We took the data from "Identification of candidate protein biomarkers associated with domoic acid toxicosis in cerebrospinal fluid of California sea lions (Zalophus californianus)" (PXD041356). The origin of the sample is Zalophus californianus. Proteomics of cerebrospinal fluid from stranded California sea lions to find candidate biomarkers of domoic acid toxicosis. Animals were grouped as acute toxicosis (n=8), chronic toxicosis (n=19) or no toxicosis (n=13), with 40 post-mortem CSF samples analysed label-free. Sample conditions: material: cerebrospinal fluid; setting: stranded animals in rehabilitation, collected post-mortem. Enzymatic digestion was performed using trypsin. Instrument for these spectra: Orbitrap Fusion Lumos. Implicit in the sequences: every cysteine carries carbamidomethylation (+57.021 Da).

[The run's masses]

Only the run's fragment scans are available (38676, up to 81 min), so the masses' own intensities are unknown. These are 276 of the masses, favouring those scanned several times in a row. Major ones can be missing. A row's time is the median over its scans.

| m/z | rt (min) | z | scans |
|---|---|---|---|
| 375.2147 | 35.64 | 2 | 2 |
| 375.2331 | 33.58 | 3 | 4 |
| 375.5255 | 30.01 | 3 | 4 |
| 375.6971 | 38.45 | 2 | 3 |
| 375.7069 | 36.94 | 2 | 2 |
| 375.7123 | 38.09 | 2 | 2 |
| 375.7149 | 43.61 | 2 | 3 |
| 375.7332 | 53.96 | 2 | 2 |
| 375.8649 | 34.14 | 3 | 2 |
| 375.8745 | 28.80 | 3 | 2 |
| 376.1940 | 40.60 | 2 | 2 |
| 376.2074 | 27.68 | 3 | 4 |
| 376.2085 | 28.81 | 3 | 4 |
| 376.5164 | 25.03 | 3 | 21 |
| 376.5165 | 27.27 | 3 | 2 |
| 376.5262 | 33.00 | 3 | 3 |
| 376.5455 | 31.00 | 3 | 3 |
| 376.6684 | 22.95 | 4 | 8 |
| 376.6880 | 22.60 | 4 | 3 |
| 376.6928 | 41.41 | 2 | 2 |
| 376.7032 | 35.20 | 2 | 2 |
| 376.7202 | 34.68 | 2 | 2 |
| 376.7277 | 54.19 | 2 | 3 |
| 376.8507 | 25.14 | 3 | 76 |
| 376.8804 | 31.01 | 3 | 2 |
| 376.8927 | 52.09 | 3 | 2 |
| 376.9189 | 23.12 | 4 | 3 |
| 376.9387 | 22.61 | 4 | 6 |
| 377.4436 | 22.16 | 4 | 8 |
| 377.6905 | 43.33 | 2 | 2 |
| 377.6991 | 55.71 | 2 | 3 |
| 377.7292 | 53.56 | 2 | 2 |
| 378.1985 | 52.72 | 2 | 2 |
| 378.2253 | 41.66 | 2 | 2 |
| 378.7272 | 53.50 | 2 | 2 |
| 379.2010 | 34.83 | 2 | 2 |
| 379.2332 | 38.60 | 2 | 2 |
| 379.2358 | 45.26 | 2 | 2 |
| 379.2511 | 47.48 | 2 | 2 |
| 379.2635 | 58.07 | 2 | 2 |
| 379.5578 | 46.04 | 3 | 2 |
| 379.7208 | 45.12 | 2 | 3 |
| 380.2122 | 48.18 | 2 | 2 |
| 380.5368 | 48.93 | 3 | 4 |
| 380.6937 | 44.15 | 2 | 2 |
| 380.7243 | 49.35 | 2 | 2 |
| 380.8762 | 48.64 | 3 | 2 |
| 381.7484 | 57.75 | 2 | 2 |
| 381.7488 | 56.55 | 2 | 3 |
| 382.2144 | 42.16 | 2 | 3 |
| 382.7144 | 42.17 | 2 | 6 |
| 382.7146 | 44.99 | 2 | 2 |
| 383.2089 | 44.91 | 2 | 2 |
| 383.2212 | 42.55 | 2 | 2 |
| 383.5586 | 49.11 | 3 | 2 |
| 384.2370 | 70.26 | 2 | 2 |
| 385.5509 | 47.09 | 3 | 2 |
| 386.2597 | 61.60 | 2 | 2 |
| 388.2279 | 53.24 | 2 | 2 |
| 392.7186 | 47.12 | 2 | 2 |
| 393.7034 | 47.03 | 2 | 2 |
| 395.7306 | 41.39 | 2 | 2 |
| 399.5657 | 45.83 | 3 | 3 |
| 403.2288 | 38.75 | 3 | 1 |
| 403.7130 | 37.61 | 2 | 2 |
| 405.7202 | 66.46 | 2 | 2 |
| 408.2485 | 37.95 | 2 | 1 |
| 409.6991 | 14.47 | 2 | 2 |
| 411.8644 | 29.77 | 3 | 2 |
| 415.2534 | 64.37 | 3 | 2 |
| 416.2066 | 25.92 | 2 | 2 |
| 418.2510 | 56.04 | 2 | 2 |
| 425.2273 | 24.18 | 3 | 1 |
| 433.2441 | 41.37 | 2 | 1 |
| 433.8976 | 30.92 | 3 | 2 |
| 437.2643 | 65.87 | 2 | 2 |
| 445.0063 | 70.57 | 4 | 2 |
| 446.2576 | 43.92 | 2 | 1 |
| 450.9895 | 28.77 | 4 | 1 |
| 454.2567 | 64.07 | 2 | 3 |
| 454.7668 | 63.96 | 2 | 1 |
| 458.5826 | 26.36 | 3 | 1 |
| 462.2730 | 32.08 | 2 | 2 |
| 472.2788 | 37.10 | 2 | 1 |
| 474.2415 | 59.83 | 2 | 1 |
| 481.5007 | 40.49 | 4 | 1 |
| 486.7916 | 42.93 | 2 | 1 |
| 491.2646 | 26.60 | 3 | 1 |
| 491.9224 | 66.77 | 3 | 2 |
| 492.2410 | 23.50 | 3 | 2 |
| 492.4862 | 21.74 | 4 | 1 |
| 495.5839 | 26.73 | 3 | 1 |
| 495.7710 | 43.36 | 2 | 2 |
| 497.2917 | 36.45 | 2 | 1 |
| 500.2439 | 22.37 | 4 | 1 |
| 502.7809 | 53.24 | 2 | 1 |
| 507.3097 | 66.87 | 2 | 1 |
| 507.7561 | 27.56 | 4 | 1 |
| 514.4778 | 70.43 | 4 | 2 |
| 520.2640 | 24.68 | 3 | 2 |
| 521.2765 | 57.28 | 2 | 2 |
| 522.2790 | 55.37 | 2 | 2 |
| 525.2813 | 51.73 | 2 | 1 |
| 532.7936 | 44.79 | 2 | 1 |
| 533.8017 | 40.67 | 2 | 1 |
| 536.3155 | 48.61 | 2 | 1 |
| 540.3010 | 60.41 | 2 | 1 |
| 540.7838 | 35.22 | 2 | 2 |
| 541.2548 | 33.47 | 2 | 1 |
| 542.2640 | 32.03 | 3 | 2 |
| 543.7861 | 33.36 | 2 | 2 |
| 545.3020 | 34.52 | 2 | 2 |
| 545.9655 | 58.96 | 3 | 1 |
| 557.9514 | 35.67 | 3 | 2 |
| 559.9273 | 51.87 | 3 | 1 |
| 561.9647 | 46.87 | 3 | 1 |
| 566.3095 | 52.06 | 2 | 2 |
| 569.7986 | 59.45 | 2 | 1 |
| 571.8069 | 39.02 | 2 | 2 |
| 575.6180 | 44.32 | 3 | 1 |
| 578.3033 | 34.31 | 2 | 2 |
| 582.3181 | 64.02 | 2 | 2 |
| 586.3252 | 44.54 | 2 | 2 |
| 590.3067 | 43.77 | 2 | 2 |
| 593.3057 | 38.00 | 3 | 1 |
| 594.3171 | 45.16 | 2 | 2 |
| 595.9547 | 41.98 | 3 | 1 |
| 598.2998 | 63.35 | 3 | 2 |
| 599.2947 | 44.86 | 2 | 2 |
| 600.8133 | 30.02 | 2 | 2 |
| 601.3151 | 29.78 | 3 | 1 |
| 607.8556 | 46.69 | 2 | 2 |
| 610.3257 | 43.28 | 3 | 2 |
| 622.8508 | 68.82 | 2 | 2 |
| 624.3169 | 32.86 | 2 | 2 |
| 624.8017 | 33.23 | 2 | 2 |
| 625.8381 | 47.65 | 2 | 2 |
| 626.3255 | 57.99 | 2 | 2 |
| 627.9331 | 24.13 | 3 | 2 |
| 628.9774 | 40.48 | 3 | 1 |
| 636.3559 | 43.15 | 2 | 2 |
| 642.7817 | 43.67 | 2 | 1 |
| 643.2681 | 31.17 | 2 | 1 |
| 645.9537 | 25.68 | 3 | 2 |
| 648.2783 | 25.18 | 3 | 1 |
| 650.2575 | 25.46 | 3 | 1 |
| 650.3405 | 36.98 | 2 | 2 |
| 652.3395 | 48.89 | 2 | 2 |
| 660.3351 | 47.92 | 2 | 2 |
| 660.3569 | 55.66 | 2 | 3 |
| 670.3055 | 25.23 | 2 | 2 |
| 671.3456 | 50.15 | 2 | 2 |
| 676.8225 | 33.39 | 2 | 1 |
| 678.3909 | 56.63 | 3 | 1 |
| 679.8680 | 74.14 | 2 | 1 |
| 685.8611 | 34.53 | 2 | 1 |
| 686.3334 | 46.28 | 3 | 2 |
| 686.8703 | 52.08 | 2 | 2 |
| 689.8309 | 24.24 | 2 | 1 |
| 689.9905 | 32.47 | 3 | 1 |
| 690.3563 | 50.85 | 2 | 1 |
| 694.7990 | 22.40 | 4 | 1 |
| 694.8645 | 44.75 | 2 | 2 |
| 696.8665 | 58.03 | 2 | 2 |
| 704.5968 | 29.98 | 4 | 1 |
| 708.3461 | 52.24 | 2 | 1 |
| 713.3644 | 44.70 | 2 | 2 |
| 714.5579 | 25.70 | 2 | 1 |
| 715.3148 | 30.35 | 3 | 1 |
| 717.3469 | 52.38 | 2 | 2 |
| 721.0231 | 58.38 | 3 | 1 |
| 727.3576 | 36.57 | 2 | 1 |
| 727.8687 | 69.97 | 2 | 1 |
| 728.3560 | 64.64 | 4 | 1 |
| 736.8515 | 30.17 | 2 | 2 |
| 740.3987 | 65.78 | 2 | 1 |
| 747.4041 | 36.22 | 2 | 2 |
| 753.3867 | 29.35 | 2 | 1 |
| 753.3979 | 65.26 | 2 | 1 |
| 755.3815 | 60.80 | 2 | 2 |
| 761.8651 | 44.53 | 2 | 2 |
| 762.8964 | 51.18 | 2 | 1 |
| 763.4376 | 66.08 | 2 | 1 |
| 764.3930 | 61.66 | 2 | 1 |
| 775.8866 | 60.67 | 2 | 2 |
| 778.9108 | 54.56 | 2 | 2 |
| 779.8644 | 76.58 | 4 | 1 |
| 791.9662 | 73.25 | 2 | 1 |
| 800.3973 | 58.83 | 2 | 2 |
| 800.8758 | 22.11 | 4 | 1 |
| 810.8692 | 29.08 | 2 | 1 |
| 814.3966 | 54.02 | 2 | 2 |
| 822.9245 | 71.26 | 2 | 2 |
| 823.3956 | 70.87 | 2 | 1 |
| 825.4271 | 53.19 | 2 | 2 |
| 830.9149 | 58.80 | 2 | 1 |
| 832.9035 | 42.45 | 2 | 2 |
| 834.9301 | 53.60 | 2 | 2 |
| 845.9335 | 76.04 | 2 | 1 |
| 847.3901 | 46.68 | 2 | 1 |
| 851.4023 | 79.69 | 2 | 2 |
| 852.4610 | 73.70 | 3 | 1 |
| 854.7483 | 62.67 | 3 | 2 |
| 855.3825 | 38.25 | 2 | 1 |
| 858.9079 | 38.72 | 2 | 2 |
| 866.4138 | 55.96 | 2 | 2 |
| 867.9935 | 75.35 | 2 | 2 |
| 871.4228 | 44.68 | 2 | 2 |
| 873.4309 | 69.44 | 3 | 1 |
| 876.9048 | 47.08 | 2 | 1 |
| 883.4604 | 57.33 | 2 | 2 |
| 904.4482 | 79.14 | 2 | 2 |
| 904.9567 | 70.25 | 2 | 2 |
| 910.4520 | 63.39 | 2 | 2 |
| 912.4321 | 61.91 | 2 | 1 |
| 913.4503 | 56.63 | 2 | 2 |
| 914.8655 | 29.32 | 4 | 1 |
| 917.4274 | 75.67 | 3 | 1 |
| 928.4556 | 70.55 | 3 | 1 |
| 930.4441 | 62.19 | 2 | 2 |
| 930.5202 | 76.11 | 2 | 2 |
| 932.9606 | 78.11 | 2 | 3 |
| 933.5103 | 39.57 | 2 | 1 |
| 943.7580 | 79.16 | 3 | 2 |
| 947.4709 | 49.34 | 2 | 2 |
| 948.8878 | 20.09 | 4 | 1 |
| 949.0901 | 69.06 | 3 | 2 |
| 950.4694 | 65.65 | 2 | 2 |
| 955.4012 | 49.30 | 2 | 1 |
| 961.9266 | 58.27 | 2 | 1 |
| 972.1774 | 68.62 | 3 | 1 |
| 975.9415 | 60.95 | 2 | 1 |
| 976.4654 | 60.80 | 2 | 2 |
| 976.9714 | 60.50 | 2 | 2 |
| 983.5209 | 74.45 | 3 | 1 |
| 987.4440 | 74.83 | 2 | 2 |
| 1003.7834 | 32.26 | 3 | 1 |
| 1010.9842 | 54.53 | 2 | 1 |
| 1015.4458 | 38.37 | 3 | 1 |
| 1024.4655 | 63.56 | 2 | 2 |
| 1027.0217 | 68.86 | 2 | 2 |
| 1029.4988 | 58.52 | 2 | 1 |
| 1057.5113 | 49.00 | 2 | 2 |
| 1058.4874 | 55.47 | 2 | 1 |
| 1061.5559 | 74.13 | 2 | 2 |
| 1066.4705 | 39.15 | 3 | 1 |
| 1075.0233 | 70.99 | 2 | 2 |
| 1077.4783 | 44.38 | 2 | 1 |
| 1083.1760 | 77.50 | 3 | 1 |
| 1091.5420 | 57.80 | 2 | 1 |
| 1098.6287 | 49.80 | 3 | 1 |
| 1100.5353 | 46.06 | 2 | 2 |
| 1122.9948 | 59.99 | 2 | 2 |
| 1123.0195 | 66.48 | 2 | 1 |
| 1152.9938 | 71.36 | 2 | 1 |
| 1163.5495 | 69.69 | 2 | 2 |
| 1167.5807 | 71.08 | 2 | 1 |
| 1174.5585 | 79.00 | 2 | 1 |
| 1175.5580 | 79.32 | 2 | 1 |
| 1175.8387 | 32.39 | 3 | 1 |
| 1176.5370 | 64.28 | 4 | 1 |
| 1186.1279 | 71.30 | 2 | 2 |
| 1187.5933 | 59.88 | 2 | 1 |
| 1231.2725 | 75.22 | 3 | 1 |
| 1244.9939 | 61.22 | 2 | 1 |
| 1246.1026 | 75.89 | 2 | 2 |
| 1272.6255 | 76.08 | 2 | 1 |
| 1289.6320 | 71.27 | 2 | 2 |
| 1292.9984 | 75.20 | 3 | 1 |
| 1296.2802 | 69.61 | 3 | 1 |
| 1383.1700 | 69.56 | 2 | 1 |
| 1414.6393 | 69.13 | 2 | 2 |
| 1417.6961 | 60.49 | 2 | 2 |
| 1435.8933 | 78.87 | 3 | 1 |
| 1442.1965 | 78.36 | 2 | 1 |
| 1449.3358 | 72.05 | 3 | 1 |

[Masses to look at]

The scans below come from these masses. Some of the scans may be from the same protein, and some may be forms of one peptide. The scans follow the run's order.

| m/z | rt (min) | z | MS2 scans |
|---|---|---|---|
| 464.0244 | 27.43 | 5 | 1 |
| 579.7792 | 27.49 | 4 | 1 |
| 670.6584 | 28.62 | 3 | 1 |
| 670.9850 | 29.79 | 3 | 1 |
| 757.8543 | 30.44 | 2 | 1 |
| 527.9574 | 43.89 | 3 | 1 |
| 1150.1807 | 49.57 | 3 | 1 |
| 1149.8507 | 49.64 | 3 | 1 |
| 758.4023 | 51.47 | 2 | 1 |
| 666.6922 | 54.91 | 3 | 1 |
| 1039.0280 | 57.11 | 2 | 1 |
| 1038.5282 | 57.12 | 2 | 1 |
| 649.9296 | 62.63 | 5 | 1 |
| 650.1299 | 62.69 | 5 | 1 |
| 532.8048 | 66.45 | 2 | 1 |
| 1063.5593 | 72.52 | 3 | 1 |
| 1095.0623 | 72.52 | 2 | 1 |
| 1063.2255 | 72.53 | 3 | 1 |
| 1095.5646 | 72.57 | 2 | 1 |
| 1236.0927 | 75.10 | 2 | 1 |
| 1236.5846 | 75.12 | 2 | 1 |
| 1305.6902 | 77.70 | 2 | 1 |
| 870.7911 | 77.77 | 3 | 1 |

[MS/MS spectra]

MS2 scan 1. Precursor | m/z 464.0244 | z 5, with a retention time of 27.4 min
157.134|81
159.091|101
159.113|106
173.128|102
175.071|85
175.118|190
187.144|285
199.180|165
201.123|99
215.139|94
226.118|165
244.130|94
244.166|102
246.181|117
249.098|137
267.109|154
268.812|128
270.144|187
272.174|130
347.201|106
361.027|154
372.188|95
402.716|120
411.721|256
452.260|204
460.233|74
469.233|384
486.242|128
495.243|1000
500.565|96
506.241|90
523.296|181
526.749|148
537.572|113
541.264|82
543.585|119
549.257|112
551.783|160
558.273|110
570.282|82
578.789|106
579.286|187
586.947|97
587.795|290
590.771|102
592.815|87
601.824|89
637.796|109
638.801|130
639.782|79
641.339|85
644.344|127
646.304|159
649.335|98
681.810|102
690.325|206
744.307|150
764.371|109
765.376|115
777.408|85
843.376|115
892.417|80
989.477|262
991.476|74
Peptide: DKQWIEHAQQDDEHQRPR - 99%
From: Intersectin-1 (ITSN1, A0A6J2CB19)
Peaks accounted for:
imm. W: 159.09
y1: 175.12
b2-H2O: 226.12
b2: 244.13
y2: 272.17
y5++: 347.20
b3: 372.19
y6-H2O++: 402.72
y6++: 411.72
b7-H2O++: 460.23
b7++: 469.23
y12+++: 506.24
y8++: 526.75
y13+++: 549.26
b4: 558.27
y14+++: 586.95
y9++: 590.77
y10-NH3++: 646.30
b11-NH3++: 681.81
b11++: 690.33
b8-NH3: 991.48

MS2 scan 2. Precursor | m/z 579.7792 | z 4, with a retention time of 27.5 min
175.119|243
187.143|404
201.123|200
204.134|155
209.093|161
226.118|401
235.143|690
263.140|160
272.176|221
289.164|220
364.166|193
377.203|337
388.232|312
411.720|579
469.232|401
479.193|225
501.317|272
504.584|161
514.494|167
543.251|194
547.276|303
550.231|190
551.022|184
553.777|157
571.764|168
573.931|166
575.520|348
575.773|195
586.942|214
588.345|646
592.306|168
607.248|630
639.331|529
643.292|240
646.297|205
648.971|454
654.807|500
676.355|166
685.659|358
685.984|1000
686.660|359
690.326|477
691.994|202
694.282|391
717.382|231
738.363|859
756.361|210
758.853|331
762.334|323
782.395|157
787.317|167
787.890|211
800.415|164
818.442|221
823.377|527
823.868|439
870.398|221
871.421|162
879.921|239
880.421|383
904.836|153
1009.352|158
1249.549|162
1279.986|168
The same neutral mass as scan 1, at another charge and at about the same time. The peaks in common include that scan's b7++, b11++, y1, y2, y6++ and y14+++.
Peptide: DKQWIEHAQQDDEHQRPR - 99%
From: Intersectin-1 (ITSN1, A0A6J2CB19)
Peaks accounted for:
y1: 175.12
b2-H2O: 226.12
y2: 272.18
y6++: 411.72
b7++: 469.23
y17++++: 551.02
parent-NH3++++: 575.52
parent-NH3++++ 13C: 575.77
y14+++: 586.94
y10-NH3++: 646.30
y15+++: 648.97
y10++: 654.81
y5-NH3: 676.36
b11++: 690.33
y12++: 758.85
b6-H2O: 782.40
y13++: 823.38
y14-NH3++: 871.42
y14++: 879.92
y14++ 13C: 880.42

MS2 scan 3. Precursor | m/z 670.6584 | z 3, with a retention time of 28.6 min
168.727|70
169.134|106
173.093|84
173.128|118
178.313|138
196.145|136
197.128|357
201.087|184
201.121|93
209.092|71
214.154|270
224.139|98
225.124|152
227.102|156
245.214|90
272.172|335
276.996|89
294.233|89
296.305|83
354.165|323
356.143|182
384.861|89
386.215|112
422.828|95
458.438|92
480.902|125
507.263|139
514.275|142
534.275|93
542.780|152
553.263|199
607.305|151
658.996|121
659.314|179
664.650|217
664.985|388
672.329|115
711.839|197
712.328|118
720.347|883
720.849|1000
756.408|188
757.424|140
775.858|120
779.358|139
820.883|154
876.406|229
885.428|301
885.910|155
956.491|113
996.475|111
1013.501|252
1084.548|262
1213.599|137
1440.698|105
Peptide: QLEAEPEEAGAENKQNPR - 99%
From: Lon protease homolog, mitochondrial (LONP1, A0A6J2CCJ2)
Peaks accounted for:
int(EA-CO): 173.09
int(EA): 201.09
int(EP-H2O): 209.09
a2: 214.15
b2-H2O: 224.14
b2-NH3: 225.12
int(EP): 227.10
y2: 272.17
b3-NH3: 354.17
int(EPE): 356.14
y3: 386.22
y9++: 507.26
y4: 514.28
y10++: 542.78
b5-H2O: 553.26
y11++: 607.31
parent-H2O+++: 664.65
parent-NH3+++: 664.99
y13-NH3++: 711.84
y13++: 720.35
y13++ 13C: 720.85
y6: 756.41
y14-H2O++: 775.86
b7-H2O: 779.36
y16-NH3++: 876.41
y8: 956.49
y9-NH3: 996.48
y9: 1013.50
y10: 1084.55
y11: 1213.60

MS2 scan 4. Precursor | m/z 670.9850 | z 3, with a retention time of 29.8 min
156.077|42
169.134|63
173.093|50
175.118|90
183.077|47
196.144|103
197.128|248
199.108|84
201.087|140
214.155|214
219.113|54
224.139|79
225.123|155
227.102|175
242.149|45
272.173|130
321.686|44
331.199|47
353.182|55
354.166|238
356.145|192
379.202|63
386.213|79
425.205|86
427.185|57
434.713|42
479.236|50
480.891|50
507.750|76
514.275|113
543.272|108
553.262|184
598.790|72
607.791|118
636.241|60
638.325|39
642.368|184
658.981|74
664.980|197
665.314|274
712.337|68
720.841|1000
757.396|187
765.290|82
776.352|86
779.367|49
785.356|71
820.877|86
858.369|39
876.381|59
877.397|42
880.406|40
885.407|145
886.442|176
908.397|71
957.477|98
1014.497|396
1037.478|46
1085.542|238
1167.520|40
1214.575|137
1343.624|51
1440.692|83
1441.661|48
Against scan 3, the neutral mass is about 0.98 Da heavier. The peaks in common include scan 3's y2, y3 and y4. Moved by the same mass, divided by the ion's charge: that scan's y6 to 757.40, y8 to 957.48, y9 to 1014.50, y9++ to 507.75, y10 to 1085.54.
Peptide: QLEAEPEEAGAEN[+0.9840]KQNPR - 99%
From: Lon protease homolog, mitochondrial (LONP1, A0A6J2CCJ2)
Peaks accounted for:
int(EA-CO): 173.09
y1: 175.12
int(EA-H2O): 183.08
int(EP-CO): 199.11
int(EA): 201.09
a2: 214.16
b2-H2O: 224.14
b2-NH3: 225.12
int(EP): 227.10
b2: 242.15
y2: 272.17
y5++: 321.69
b3-H2O: 353.18
b3-NH3: 354.17
int(EPE): 356.15
y6++: 379.20
y3: 386.21
b4-NH3: 425.21
int(EAEP): 427.19
y7-H2O++: 434.71
y8++: 479.24
y9++: 507.75
y4: 514.28
y10++: 543.27
b5-H2O: 553.26
y11-H2O++: 598.79
y11++: 607.79
y5: 642.37
parent-H2O+++: 664.98
parent-NH3+++: 665.31
y13-NH3++: 712.34
y13++: 720.84
y6: 757.40
y14-H2O++: 776.35
b7-H2O: 779.37
y14++: 785.36
y15++: 820.88
y16-H2O++: 876.38
y16++: 885.41
y7: 886.44
b8-H2O: 908.40
y8: 957.48
y9: 1014.50
y10: 1085.54
y11: 1214.58
y12: 1343.62
y13: 1440.69

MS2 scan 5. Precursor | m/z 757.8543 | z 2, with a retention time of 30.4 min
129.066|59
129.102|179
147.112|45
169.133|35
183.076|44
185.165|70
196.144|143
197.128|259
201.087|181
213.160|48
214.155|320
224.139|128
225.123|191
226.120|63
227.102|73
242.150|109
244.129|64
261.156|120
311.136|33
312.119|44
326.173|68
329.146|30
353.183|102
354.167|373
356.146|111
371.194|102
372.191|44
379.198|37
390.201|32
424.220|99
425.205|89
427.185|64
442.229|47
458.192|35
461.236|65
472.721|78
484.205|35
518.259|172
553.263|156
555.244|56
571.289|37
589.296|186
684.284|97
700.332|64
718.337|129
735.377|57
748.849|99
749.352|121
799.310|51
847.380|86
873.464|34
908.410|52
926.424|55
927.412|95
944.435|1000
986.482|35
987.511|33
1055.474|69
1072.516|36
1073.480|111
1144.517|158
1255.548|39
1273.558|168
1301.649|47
Against scan 3, this peptide measures about 495.26 Da lighter. Moved by the same mass, divided by the ion's charge: that scan's y6 to 261.16 (y2 here), y8 to 461.24 (y4 here), y10 to 589.30 (y6 here), y11 to 718.34 (y7 here), y13++ to 472.72 (y9++ here).
Peptide: QLEAEPEEAGAENK - 99%
From: Lon protease homolog, mitochondrial (LONP1, A0A6J2CCJ2)
Peaks accounted for:
int(AG): 129.07
y1-H2O: 129.10
y1: 147.11
int(EA-H2O): 183.08
int(EA): 201.09
a2: 214.16
b2-H2O: 224.14
b2-NH3: 225.12
int(EP): 227.10
b2: 242.15
y2-NH3: 244.13
y2: 261.16
int(EAGA): 329.15
b3-H2O: 353.18
b3-NH3: 354.17
int(EPE): 356.15
b3: 371.19
y3-H2O: 372.19
y3: 390.20
b4-H2O: 424.22
b4-NH3: 425.21
int(EAEP): 427.19
b4: 442.23
y4: 461.24
y9++: 472.72
int(PEEAG): 484.21
y5: 518.26
b5-H2O: 553.26
int(PEEAGA): 555.24
y6-H2O: 571.29
y6: 589.30
y7-H2O: 700.33
y7: 718.34
parent-H2O++: 748.85
parent-NH3++: 749.35
y8: 847.38
b8-H2O: 908.41
b8: 926.42
y9-NH3: 927.41
y9: 944.44
y10-H2O: 1055.47
y10: 1073.48
y11: 1144.52
y12-H2O: 1255.55
y12: 1273.56

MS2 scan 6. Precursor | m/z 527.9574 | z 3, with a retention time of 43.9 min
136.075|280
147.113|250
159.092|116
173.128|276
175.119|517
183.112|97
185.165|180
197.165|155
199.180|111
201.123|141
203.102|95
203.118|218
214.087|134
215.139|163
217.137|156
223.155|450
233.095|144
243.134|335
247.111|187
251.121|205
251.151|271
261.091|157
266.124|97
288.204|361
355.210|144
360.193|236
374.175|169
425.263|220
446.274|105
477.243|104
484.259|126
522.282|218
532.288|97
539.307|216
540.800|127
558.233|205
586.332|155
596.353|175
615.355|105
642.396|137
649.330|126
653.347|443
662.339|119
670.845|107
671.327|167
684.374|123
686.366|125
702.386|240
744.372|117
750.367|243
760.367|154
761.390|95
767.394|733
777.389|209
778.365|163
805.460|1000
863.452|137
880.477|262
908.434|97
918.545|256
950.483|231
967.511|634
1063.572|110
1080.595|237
Peptide: KLEMLSLNNNHLR - 99%
From: Leucine-rich repeat-containing protein 57 (LRRC57, A0A6J2BCW1)
Peaks accounted for:
int(LS-CO): 173.13
y1: 175.12
int(LS-H2O): 183.11
int(LS): 201.12
int(LE-CO): 215.14
int(HL-CO): 223.16
int(EM-CO): 233.10
int(LE): 243.13
int(HL): 251.15
int(EM): 261.09
y2: 288.20
int(LEM): 374.18
y3: 425.26
y8++: 484.26
b9++: 522.28
y9-NH3++: 532.29
y4: 539.31
y9++: 540.80
b5: 615.36
y5: 653.35
y11++: 670.85
b6-H2O: 684.37
b6: 702.39
y6-NH3: 750.37
y6: 767.39
y7-NH3: 863.45
y7: 880.48
y8-NH3: 950.48
y8: 967.51
y9-NH3: 1063.57
y9: 1080.60

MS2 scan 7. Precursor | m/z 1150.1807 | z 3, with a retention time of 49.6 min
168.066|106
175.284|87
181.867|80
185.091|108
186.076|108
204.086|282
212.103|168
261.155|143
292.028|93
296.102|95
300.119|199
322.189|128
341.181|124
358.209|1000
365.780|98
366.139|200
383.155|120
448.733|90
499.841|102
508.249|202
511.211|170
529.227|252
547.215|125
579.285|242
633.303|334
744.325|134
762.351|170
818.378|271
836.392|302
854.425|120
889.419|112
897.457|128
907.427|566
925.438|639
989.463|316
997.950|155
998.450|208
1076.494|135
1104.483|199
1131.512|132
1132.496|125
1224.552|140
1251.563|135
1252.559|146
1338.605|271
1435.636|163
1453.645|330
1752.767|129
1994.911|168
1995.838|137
Peptide: ALHGEATSSAPSDTQPGGTNTESFDNLESGMPNK selected as M+1 - 65%; else ALHGEATSSAPSDTQPGGTN[+0.9840]TESFDNLESGMPNK - 20%
A deamidated peptide is hard to tell from a heavier isotope of the unmodified one.
From: Double-stranded RNA-specific adenosine deaminase (ADAR, A0A6J2EBX4)
Peaks accounted for, assuming the first:
int(PS): 185.09
int(PN): 212.10
y2: 261.16
int(PSD): 300.12
b3: 322.19
y3-NH3: 341.18
y3: 358.21
b5: 508.25
int(PSDTQ): 529.23
b6: 579.29
y6: 633.30
y7-H2O: 744.33
y7: 762.35
b9-H2O: 836.39
b10-H2O: 907.43
b10: 925.44
y9: 989.46
y19++: 997.95
y19++ 13C: 998.45
y10: 1104.48
b13: 1224.55
y11: 1251.56
y11 13C: 1252.56
y12: 1338.61
b15-H2O: 1435.64
b15: 1453.65
y19: 1994.91

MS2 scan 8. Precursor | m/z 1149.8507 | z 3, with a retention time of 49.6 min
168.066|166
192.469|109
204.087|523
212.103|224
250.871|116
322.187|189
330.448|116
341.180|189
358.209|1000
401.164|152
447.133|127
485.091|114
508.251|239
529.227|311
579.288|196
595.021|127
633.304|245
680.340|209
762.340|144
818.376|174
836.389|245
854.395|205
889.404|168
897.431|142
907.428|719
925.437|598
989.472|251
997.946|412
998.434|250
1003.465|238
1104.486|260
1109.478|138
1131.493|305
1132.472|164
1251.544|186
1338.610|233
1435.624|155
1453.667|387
Peptide: ALHGEATSSAPSDTQPGGTNTESFDNLESGMPNK - 90%
From: Double-stranded RNA-specific adenosine deaminase (ADAR, A0A6J2EBX4)
Peaks accounted for:
int(PN): 212.10
b3: 322.19
y3-NH3: 341.18
y3: 358.21
int(PSDT): 401.16
b5: 508.25
int(PSDTQ): 529.23
b6: 579.29
y6: 633.30
b7: 680.34
y7: 762.34
b9-H2O: 836.39
b9: 854.40
b10-H2O: 907.43
b10: 925.44
y9: 989.47
y19++: 997.95
y10: 1104.49
y11: 1251.54
y12: 1338.61
b15-H2O: 1435.62
b15: 1453.67

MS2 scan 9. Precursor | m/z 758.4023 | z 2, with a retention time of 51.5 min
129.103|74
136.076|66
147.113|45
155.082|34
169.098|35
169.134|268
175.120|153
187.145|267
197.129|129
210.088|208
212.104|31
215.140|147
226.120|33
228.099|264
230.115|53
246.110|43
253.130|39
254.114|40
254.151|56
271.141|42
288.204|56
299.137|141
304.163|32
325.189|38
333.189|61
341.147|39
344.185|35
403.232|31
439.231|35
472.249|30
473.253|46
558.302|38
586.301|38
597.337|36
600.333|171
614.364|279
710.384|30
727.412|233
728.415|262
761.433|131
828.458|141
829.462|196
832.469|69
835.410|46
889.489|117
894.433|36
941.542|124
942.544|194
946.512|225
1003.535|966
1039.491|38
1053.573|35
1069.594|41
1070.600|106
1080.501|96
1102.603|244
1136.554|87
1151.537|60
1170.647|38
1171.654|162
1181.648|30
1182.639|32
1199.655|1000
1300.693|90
Peptide: GSTAPVGGGAFPAISAR - 99%
From: Protein disulfide-isomerase A6 (PDIA6, A0A6J2FDX9)
Peaks accounted for:
int(AP): 169.10
int(PV-CO): 169.13
y1: 175.12
int(PV): 197.13
b3-H2O: 228.10
b3: 246.11
int(PVG): 254.15
int(VGGG): 271.14
b4-H2O: 299.14
int(APVG): 325.19
y3: 333.19
int(PVGGGA): 439.23
y6-NH3: 597.34
y13++: 600.33
y6: 614.36
y7: 761.43
y8: 832.47
y9: 889.49
y10: 946.51
y11: 1003.54
y12: 1102.60
y13-H2O: 1181.65
y13-NH3: 1182.64
y13: 1199.66

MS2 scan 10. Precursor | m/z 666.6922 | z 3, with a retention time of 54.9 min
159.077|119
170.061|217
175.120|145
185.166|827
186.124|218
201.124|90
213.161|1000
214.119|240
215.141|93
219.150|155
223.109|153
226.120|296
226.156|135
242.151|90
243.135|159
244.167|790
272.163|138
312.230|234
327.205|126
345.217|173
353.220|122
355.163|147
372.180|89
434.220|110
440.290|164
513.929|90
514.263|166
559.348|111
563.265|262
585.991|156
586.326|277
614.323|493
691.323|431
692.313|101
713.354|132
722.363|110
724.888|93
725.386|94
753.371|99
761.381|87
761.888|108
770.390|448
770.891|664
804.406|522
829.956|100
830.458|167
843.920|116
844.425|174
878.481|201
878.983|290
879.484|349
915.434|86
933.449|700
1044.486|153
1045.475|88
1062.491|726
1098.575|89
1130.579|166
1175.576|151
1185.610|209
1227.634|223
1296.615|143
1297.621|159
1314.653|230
Peptide: VLVFPQESSTDHVTLTPK - 99%
From: Pentraxin family member (APCS, A0A6J2ER31)
Peaks accounted for:
a2: 185.17
b2: 213.16
y2-H2O: 226.16
y2: 244.17
b3: 312.23
y3-H2O: 327.21
y3: 345.22
int(PQE): 355.16
y4-H2O: 440.29
y5: 559.35
y13-NH3++: 713.35
y14-H2O++: 761.38
b14-H2O++: 761.89
y14++: 770.39
b14++: 770.89
y15++: 843.92
y15++ 13C: 844.43
y10: 1098.58
y11: 1185.61
y12-NH3: 1297.62
y12: 1314.65

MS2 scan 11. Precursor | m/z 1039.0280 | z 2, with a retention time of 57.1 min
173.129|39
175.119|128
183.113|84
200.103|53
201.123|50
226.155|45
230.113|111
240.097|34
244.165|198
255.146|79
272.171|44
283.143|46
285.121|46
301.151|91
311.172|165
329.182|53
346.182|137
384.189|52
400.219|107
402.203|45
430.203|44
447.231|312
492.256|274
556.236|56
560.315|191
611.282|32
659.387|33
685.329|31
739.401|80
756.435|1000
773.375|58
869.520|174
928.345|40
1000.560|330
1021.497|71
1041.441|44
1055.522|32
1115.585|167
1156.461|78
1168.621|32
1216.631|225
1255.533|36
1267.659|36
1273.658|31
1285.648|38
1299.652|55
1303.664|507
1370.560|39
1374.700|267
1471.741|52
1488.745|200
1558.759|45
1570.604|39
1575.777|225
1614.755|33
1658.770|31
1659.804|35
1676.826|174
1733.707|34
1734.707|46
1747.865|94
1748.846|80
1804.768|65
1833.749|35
Peptide: VTQATSNASTDMLPVITGNR selected as M+1 - 99%
From: Inositol polyphosphate-4-phosphatase type I A (INPP4A, A0A6J2F8N7)
Peaks accounted for:
a2: 173.13
y1: 175.12
b2-H2O: 183.11
int(QA): 200.10
b2: 201.12
int(TQ): 230.11
int(TQA): 301.15
b3-H2O: 311.17
b3: 329.18
y3: 346.18
b4: 400.22
y4-NH3: 430.20
y4: 447.23
y5: 560.32
y6: 659.39
y7: 756.44
b8: 773.38
y8: 869.52
y9: 1000.56
y10: 1115.59
y11: 1216.63
y12-H2O: 1285.65
y12: 1303.66
y13: 1374.70
y14: 1488.75
y15-NH3: 1558.76
y15: 1575.78
y16-NH3: 1659.80
y16: 1676.83
y17: 1747.87

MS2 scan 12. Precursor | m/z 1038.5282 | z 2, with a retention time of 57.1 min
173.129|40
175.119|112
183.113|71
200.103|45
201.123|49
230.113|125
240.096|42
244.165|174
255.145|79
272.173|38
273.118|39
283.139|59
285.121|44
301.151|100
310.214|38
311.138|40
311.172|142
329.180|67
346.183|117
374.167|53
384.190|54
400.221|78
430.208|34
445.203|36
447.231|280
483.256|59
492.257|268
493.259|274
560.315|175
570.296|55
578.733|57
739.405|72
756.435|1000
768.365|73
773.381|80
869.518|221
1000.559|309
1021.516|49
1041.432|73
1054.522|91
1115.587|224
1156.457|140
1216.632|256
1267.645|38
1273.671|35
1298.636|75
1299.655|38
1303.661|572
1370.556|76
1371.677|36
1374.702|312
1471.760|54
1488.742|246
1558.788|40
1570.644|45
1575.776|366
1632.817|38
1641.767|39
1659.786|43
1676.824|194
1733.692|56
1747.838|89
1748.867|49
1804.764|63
Peptide: VTQATSNASTDMLPVITGNR - 99%
From: Inositol polyphosphate-4-phosphatase type I A (INPP4A, A0A6J2F8N7)
Peaks accounted for:
a2: 173.13
y1: 175.12
b2-H2O: 183.11
int(QA): 200.10
b2: 201.12
int(TQ): 230.11
int(SNA): 273.12
int(TQA-H2O): 283.14
int(TQA): 301.15
int(LPV): 310.21
b3-H2O: 311.17
b3: 329.18
y3: 346.18
int(ATSN): 374.17
b4: 400.22
y4-NH3: 430.21
y4: 447.23
b5-H2O: 483.26
y5: 560.32
y7-NH3: 739.41
y7: 756.44
b8: 773.38
y8: 869.52
y9: 1000.56
y10: 1115.59
y11: 1216.63
y12: 1303.66
y13: 1374.70
y14: 1488.74
y15: 1575.78
y16-NH3: 1659.79
y16: 1676.82

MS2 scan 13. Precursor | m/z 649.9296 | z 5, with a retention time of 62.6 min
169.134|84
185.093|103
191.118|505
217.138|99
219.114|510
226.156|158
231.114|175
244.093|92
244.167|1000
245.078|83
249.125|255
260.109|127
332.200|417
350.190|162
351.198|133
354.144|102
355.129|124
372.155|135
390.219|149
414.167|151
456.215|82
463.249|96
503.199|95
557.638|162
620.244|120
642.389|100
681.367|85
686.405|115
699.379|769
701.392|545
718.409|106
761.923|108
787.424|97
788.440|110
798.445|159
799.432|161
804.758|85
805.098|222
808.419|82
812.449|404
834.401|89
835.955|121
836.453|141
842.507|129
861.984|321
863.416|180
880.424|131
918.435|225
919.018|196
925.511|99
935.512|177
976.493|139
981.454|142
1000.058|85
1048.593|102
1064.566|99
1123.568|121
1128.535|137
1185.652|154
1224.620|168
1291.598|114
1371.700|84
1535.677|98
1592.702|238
Peptide: AFLMQQDPSNDYLVTSHIHLHVPEGATPK - 90%
From: Lon protease homolog, mitochondrial (LONP1, A0A6J2CCJ2)
Peaks accounted for:
int(PS): 185.09
a2: 191.12
b2: 219.11
y2-H2O: 226.16
y2: 244.17
int(MQ): 260.11
b3: 332.20
y7++: 350.19
int(QQD): 372.16
int(DPSN): 414.17
int(PEGAT): 456.22
b4: 463.25
int(MQQD): 503.20
y7-H2O: 681.37
y7: 699.38
y13++: 718.41
y14++: 761.92
y8: 798.45
y22+++: 804.76
y22+++ 13C: 805.10
y15++: 812.45
b7: 834.40
y16++: 861.98
y9: 935.51
y18++: 1000.06
y10: 1048.59
y11: 1185.65
b21++: 1224.62

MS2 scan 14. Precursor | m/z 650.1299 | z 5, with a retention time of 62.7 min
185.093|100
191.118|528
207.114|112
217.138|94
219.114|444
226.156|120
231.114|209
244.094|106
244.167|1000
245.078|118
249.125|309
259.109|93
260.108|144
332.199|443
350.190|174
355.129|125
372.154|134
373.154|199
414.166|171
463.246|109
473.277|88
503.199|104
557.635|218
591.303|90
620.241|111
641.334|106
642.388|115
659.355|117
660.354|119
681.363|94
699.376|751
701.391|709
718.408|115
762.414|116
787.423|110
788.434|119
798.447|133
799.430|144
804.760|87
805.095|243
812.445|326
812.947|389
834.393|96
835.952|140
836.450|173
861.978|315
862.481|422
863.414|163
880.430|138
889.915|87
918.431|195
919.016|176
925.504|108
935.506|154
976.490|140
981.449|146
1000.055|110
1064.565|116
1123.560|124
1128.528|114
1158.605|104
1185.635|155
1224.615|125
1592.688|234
Peptide: AFLMQQDPSNDYLVTSHIHLHVPEGATPK selected as M+1 - 98%
From: Lon protease homolog, mitochondrial (LONP1, A0A6J2CCJ2)
Peaks accounted for:
int(PS): 185.09
a2: 191.12
b2: 219.11
y2-H2O: 226.16
int(QD): 244.09
y2: 244.17
int(MQ): 260.11
b3: 332.20
y7++: 350.19
int(QQD): 372.15
int(DPSN): 414.17
b4: 463.25
y5: 473.28
int(MQQD): 503.20
b5: 591.30
y7-H2O: 681.36
y7: 699.38
y13++: 718.41
y8: 798.45
y22+++: 804.76
y22+++ 13C: 805.10
y15++: 812.45
y15++ 13C: 812.95
b7: 834.39
y16++: 861.98
y16++ 13C: 862.48
y9: 935.51
y18++: 1000.06
b21++: 1224.62

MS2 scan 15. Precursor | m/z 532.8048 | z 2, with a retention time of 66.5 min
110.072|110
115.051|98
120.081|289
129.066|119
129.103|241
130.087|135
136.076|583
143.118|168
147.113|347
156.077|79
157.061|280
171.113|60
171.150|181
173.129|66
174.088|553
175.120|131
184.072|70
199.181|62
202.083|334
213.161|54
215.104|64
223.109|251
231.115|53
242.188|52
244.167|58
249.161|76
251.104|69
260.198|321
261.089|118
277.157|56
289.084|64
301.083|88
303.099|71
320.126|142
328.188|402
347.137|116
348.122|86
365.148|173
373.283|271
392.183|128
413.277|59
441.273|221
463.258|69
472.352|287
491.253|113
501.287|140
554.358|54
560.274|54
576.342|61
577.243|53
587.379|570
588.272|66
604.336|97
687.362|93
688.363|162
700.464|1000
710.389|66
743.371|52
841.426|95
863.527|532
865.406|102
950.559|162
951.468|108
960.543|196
Peptide: NSYLDVLLK - 99%
From: Protein disulfide-isomerase A6 (PDIA6, A0A6J2FDX9)
Peaks accounted for:
y1-H2O: 129.10
y1-NH3: 130.09
imm. Y: 136.08
y1: 147.11
a2: 174.09
b2-H2O: 184.07
b2: 202.08
int(VL): 213.16
int(DV): 215.10
int(SY-CO): 223.11
y2-H2O: 242.19
int(YL-CO): 249.16
int(SY): 251.10
y2: 260.20
int(YL): 277.16
int(LDV): 328.19
b3-H2O: 347.14
b3-NH3: 348.12
b3: 365.15
y3: 373.28
int(YLD): 392.18
int(LDVL): 441.27
y4: 472.35
int(YLDV): 491.25
y5: 587.38
y6: 700.46
y7: 863.53
y8: 950.56

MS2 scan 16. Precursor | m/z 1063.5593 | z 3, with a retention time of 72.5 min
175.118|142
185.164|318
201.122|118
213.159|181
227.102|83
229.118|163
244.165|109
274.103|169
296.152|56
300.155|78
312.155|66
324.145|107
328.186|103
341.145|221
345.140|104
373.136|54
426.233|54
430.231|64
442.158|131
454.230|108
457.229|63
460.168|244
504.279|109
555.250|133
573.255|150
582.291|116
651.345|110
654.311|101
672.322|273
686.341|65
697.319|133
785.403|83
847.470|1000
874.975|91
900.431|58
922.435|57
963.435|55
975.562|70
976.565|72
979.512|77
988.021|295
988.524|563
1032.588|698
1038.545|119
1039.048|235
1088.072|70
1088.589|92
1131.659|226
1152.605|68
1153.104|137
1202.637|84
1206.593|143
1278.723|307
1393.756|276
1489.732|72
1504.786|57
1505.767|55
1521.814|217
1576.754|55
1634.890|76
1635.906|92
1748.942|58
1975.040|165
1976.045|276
Peptide: IVSGEADLVEVTPENLQDFVGKPVFTVER selected as M+1 - 99%
From: Lon protease homolog, mitochondrial (LONP1, A0A6J2CCJ2)
Peaks accounted for:
y1: 175.12
a2: 185.16
int(VT): 201.12
b2: 213.16
int(PE): 227.10
int(DL): 229.12
int(SGE): 274.10
int(ADL): 300.16
int(DLV): 328.19
int(PEN): 341.15
int(SGEA): 345.14
int(GEAD): 373.14
int(PENL): 454.23
int(DLVE): 457.23
y4: 504.28
int(PENLQ): 582.29
y5: 651.35
b7-H2O: 654.31
b7: 672.32
int(PENLQD): 697.32
b8: 785.40
y7: 847.47
y15++: 874.98
y8: 975.56
y8 13C: 976.57
y17-NH3++: 979.51
y17++: 988.02
y17++ 13C: 988.52
y9: 1032.59
y18++: 1038.55
y18++ 13C: 1039.05
y19++: 1088.07
y10: 1131.66
y20++: 1152.61
y20++ 13C: 1153.10
y11: 1278.72
y12: 1393.76
y13-NH3: 1504.79
y13: 1521.81
y14: 1634.89
y14 13C: 1635.91
y15: 1748.94
y17: 1975.04
y17 13C: 1976.05

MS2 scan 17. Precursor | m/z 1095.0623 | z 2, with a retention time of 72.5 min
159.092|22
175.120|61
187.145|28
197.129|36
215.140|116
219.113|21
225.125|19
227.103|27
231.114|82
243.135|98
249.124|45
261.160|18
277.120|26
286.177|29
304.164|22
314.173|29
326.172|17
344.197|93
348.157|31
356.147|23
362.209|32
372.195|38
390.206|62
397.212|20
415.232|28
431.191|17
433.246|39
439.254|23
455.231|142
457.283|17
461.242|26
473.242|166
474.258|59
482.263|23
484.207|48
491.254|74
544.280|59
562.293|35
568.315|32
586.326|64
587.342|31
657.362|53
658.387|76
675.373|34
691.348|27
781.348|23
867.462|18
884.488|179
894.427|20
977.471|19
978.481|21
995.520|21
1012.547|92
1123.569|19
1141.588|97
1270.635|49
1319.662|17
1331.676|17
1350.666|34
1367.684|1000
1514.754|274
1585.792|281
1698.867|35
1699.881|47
Peptide: EIFTIAFPEEQPEALAVER - 99%
From: Lon protease homolog, mitochondrial (LONP1, A0A6J2CCJ2)
Peaks accounted for:
y1: 175.12
a2: 215.14
int(AF): 219.11
b2-H2O: 225.13
int(PE): 227.10
int(FT-H2O): 231.11
b2: 243.14
int(FT): 249.12
int(IF): 261.16
int(TIA): 286.18
y2: 304.16
int(EAL): 314.17
int(PEE): 356.15
a3: 362.21
b3-H2O: 372.20
b3: 390.21
int(FTIA): 433.25
b4-H2O: 473.24
int(PEALA): 482.26
int(PEEQ): 484.21
b4: 491.25
y10-H2O++: 562.29
b5-H2O: 586.33
b6-H2O: 657.36
y6: 658.39
b6: 675.37
y8-NH3: 867.46
y8: 884.49
y9-NH3: 995.52
y9: 1012.55
y10-H2O: 1123.57
y10: 1141.59
y11: 1270.64
y12-NH3: 1350.67
y12: 1367.68
y13: 1514.75
y14: 1585.79
y15: 1698.87
y15 13C: 1699.88

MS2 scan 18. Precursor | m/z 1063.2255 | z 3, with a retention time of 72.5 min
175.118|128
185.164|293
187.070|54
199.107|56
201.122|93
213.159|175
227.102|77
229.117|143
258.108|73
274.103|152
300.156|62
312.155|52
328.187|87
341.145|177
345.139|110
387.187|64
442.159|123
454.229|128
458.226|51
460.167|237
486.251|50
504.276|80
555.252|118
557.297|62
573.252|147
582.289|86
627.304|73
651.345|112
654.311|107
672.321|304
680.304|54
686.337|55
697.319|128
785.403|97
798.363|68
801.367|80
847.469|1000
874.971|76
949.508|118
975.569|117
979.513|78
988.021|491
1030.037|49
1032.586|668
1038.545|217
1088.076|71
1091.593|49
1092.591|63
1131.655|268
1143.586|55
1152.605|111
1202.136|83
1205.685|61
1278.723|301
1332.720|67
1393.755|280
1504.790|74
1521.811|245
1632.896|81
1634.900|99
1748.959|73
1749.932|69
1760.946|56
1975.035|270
Peptide: IVSGEADLVEVTPENLQDFVGKPVFTVER - 99%
From: Lon protease homolog, mitochondrial (LONP1, A0A6J2CCJ2)
Peaks accounted for:
y1: 175.12
a2: 185.16
int(GE): 187.07
int(TP): 199.11
int(VT): 201.12
b2: 213.16
int(PE): 227.10
int(DL): 229.12
int(GEA): 258.11
int(SGE): 274.10
int(ADL): 300.16
int(DLV): 328.19
int(PEN): 341.15
int(SGEA): 345.14
int(PENL): 454.23
b5: 486.25
y4: 504.28
b6: 557.30
int(PENLQ): 582.29
y5: 651.35
b7-H2O: 654.31
b7: 672.32
int(PENLQD): 697.32
b8: 785.40
y7: 847.47
y15++: 874.97
y8: 975.57
y17-NH3++: 979.51
y17++: 988.02
y18-NH3++: 1030.04
y9: 1032.59
y18++: 1038.55
y19++: 1088.08
y10: 1131.66
y20-H2O++: 1143.59
y20++: 1152.61
y21++: 1202.14
y11: 1278.72
y12: 1393.76
y13-NH3: 1504.79
y13: 1521.81
y14: 1634.90
y15: 1748.96
y17: 1975.04

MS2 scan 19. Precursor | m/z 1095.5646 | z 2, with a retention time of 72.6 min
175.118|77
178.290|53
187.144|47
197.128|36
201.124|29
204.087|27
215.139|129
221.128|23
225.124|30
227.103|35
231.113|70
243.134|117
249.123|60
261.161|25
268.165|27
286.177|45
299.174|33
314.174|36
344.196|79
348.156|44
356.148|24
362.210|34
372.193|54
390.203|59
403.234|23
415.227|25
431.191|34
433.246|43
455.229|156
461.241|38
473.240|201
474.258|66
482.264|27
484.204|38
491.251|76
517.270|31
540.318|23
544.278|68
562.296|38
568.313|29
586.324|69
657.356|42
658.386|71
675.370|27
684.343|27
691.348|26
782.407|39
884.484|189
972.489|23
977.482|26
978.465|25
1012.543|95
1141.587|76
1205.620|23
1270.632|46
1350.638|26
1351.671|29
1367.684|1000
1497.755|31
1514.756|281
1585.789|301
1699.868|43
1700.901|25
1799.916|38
Peptide: EIFTIAFPEEQPEALAVER selected as M+1 - 99%
From: Lon protease homolog, mitochondrial (LONP1, A0A6J2CCJ2)
Peaks accounted for:
y1: 175.12
a2: 215.14
int(FT-CO): 221.13
b2-H2O: 225.12
int(PE): 227.10
int(FT-H2O): 231.11
b2: 243.13
int(FT): 249.12
int(IF): 261.16
int(TIA-H2O): 268.17
int(TIA): 286.18
int(EAL): 314.17
int(PEE): 356.15
a3: 362.21
b3-H2O: 372.19
b3: 390.20
y3: 403.23
int(FTIA): 433.25
b4-H2O: 473.24
int(PEALA): 482.26
int(PEEQ): 484.20
b4: 491.25
y10-H2O++: 562.30
b5-H2O: 586.32
b6-H2O: 657.36
y6: 658.39
b6: 675.37
y12++: 684.34
y8: 884.48
y9: 1012.54
y10: 1141.59
y11: 1270.63
y12: 1367.68
y13: 1514.76
y14: 1585.79
y16: 1799.92

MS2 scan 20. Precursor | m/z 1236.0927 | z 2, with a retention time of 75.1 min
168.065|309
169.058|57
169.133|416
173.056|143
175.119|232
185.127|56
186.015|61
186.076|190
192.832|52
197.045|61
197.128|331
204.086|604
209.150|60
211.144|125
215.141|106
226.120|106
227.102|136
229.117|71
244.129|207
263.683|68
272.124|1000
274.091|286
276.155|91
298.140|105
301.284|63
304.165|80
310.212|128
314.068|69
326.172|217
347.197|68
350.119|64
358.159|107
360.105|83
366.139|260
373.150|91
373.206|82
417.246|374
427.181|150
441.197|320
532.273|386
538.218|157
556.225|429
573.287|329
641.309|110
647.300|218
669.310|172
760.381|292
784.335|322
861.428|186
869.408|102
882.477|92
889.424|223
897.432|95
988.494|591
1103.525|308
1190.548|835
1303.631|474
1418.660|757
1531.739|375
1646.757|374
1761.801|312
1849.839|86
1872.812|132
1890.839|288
Peptide: DGVLPVEDDIDLSDVELDDLER - 99%
From: Protein disulfide-isomerase A6 (PDIA6, A0A6J2FDX9)
Peaks accounted for:
int(PV-CO): 169.13
b2: 173.06
y1: 175.12
int(PV): 197.13
int(LP): 211.14
int(VE): 229.12
a3: 244.13
b3: 272.12
y2: 304.17
int(VLP): 310.21
int(PVE): 326.17
int(ELD): 358.16
int(EDD): 360.11
y3: 417.25
int(PVED): 441.20
y4: 532.27
int(PVEDD): 556.23
y5: 647.30
int(PVEDDI): 669.31
y6: 760.38
y7: 889.42
y8: 988.49
y9: 1103.53
y10: 1190.55
y11: 1303.63
y12: 1418.66
y13: 1531.74
y14: 1646.76
y15: 1761.80
y16-H2O: 1872.81
y16: 1890.84

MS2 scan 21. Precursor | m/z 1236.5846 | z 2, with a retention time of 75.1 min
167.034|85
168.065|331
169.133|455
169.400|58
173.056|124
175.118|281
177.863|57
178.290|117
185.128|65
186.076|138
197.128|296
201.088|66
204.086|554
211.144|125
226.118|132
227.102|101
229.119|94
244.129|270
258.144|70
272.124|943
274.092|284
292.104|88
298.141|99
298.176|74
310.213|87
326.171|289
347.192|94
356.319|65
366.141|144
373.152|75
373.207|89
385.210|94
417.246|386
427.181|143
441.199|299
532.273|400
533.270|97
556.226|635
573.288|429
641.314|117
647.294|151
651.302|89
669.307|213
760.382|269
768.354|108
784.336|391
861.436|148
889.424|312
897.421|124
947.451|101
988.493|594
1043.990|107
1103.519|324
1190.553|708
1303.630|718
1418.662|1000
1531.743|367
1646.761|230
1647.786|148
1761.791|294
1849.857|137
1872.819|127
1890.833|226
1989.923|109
Peptide: DGVLPVEDDIDLSDVELDDLER selected as M+1 - 90%
From: Protein disulfide-isomerase A6 (PDIA6, A0A6J2FDX9)
Peaks accounted for:
int(PV-CO): 169.13
b2: 173.06
y1: 175.12
int(PV): 197.13
int(LP): 211.14
int(VE): 229.12
a3: 244.13
b3: 272.12
int(VLP): 310.21
int(PVE): 326.17
b4: 385.21
y3: 417.25
int(PVED): 441.20
y4: 532.27
int(PVEDD): 556.23
y5: 647.29
int(PVEDDI): 669.31
y6: 760.38
y7: 889.42
y8: 988.49
y18++: 1043.99
y9: 1103.52
y10: 1190.55
y11: 1303.63
y12: 1418.66
y13: 1531.74
y14: 1646.76
y15: 1761.79
y16-H2O: 1872.82
y16: 1890.83
y17: 1989.92

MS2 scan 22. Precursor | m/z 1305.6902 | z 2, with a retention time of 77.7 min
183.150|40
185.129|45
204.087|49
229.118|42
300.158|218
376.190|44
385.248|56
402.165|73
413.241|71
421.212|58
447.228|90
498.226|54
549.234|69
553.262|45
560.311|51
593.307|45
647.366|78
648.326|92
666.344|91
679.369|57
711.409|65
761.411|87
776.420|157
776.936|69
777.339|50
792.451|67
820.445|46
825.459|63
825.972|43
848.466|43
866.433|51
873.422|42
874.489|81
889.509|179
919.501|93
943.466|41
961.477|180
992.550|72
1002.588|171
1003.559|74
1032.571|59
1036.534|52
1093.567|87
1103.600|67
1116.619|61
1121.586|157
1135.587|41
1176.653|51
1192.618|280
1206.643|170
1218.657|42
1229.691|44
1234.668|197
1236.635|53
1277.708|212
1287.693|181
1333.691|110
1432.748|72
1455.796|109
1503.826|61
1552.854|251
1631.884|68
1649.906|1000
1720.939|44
Peptide: ALDLFSENAPPPELLEIISEDVAK - 99%
From: Protein disulfide-isomerase A6 (PDIA6, A0A6J2FDX9)
Peaks accounted for:
b2: 185.13
b3: 300.16
int(DLF): 376.19
a4: 385.25
int(SENA): 402.17
b4: 413.24
int(PPPE): 421.21
b5: 560.31
y6: 648.33
int(PPELLE): 679.37
y7: 761.41
y14++: 776.94
y15++: 825.46
y8: 874.49
b9-H2O: 943.47
b9: 961.48
y10: 1116.62
y11: 1229.69
y13: 1455.80
y14: 1552.85
y15-H2O: 1631.88
y15: 1649.91
y16: 1720.94

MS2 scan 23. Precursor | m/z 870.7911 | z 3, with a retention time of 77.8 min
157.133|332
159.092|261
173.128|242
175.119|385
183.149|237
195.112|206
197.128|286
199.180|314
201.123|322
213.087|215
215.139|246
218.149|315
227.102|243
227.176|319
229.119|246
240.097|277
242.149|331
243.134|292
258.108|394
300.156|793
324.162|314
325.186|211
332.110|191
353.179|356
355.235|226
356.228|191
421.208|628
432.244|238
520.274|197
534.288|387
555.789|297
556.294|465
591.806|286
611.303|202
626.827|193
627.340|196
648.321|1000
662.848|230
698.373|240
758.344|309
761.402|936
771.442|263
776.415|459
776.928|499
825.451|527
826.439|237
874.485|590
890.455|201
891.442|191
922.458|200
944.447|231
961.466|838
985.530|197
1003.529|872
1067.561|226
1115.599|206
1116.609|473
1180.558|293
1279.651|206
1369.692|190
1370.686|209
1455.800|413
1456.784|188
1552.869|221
The same neutral mass as scan 22, in a different charge state and at about the same time. Recurring here: that scan's b9, y6, y7, y8, y10, y13, y14++ and y15++.
Peptide: ALDLFSENAPPPELLEIISEDVAK - 90%
From: Protein disulfide-isomerase A6 (PDIA6, A0A6J2FDX9)
Peaks accounted for:
a2: 157.13
int(PP): 195.11
int(LL-CO): 199.18
y2-NH3: 201.12
int(EL-CO): 215.14
y2: 218.15
int(PE): 227.10
int(LL): 227.18
int(LD): 229.12
int(EL): 243.13
b3: 300.16
int(SED): 332.11
int(PPPE): 421.21
y4: 432.24
int(PPPEL): 534.29
y6: 648.32
y7: 761.40
y14++: 776.93
y15++: 825.45
y8: 874.49
b9-NH3: 944.45
b9: 961.47
y9-H2O: 985.53
y9: 1003.53
y10: 1116.61
y13: 1455.80

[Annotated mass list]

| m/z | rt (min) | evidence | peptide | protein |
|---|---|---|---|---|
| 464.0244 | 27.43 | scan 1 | DKQWIEHAQQDDEHQRPR | ITSN1 |
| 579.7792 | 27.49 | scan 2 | DKQWIEHAQQDDEHQRPR | ITSN1 |
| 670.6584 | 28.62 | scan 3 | QLEAEPEEAGAENKQNPR | LONP1 |
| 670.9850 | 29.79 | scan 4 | QLEAEPEEAGAEN[+0.9840]KQNPR | LONP1 |
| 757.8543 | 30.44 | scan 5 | QLEAEPEEAGAENK | LONP1 |
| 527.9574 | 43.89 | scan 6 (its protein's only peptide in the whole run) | KLEMLSLNNNHLR | LRRC57 (rests on one peptide) |
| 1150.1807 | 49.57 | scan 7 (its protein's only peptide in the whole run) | ALHGEATSSAPSDTQPGGTNTESFDNLESGMPNK selected as M+1 (uncertain) | ADAR (rests on one peptide) |
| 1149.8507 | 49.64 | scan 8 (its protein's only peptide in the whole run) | ALHGEATSSAPSDTQPGGTNTESFDNLESGMPNK | ADAR (rests on one peptide) |
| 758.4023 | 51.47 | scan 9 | GSTAPVGGGAFPAISAR | PDIA6 |
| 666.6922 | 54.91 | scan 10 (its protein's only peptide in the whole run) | VLVFPQESSTDHVTLTPK | APCS (rests on one peptide) |
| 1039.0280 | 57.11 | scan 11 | VTQATSNASTDMLPVITGNR selected as M+1 | INPP4A |
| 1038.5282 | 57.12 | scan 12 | VTQATSNASTDMLPVITGNR | INPP4A |
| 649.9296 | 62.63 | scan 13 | AFLMQQDPSNDYLVTSHIHLHVPEGATPK | LONP1 |
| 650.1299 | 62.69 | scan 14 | AFLMQQDPSNDYLVTSHIHLHVPEGATPK selected as M+1 | LONP1 |
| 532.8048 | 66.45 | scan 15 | NSYLDVLLK | PDIA6 |
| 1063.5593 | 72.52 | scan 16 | IVSGEADLVEVTPENLQDFVGKPVFTVER selected as M+1 | LONP1 |
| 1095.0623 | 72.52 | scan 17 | EIFTIAFPEEQPEALAVER | LONP1 |
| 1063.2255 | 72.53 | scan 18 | IVSGEADLVEVTPENLQDFVGKPVFTVER | LONP1 |
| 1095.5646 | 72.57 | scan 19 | EIFTIAFPEEQPEALAVER selected as M+1 | LONP1 |
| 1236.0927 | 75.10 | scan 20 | DGVLPVEDDIDLSDVELDDLER | PDIA6 |
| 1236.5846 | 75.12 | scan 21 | DGVLPVEDDIDLSDVELDDLER selected as M+1 | PDIA6 |
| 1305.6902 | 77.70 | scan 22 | ALDLFSENAPPPELLEIISEDVAK | PDIA6 |
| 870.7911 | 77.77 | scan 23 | ALDLFSENAPPPELLEIISEDVAK | PDIA6 |

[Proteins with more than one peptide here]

- Scans 3, 4, 5, 13, 14, 16, 17, 18 and 19: 5 peptides of Lon protease homolog, mitochondrial (LONP1, A0A6J2CCJ2). These scans cover residues 220-237, 728-756, 824-852 and 942-960 of its 960 residues.
- Scans 9, 15, 20, 21, 22 and 23: 4 peptides of Protein disulfide-isomerase A6 (PDIA6, A0A6J2FDX9). These scans cover residues 265-288, 314-322, 393-409 and 416-437 of its 440 residues.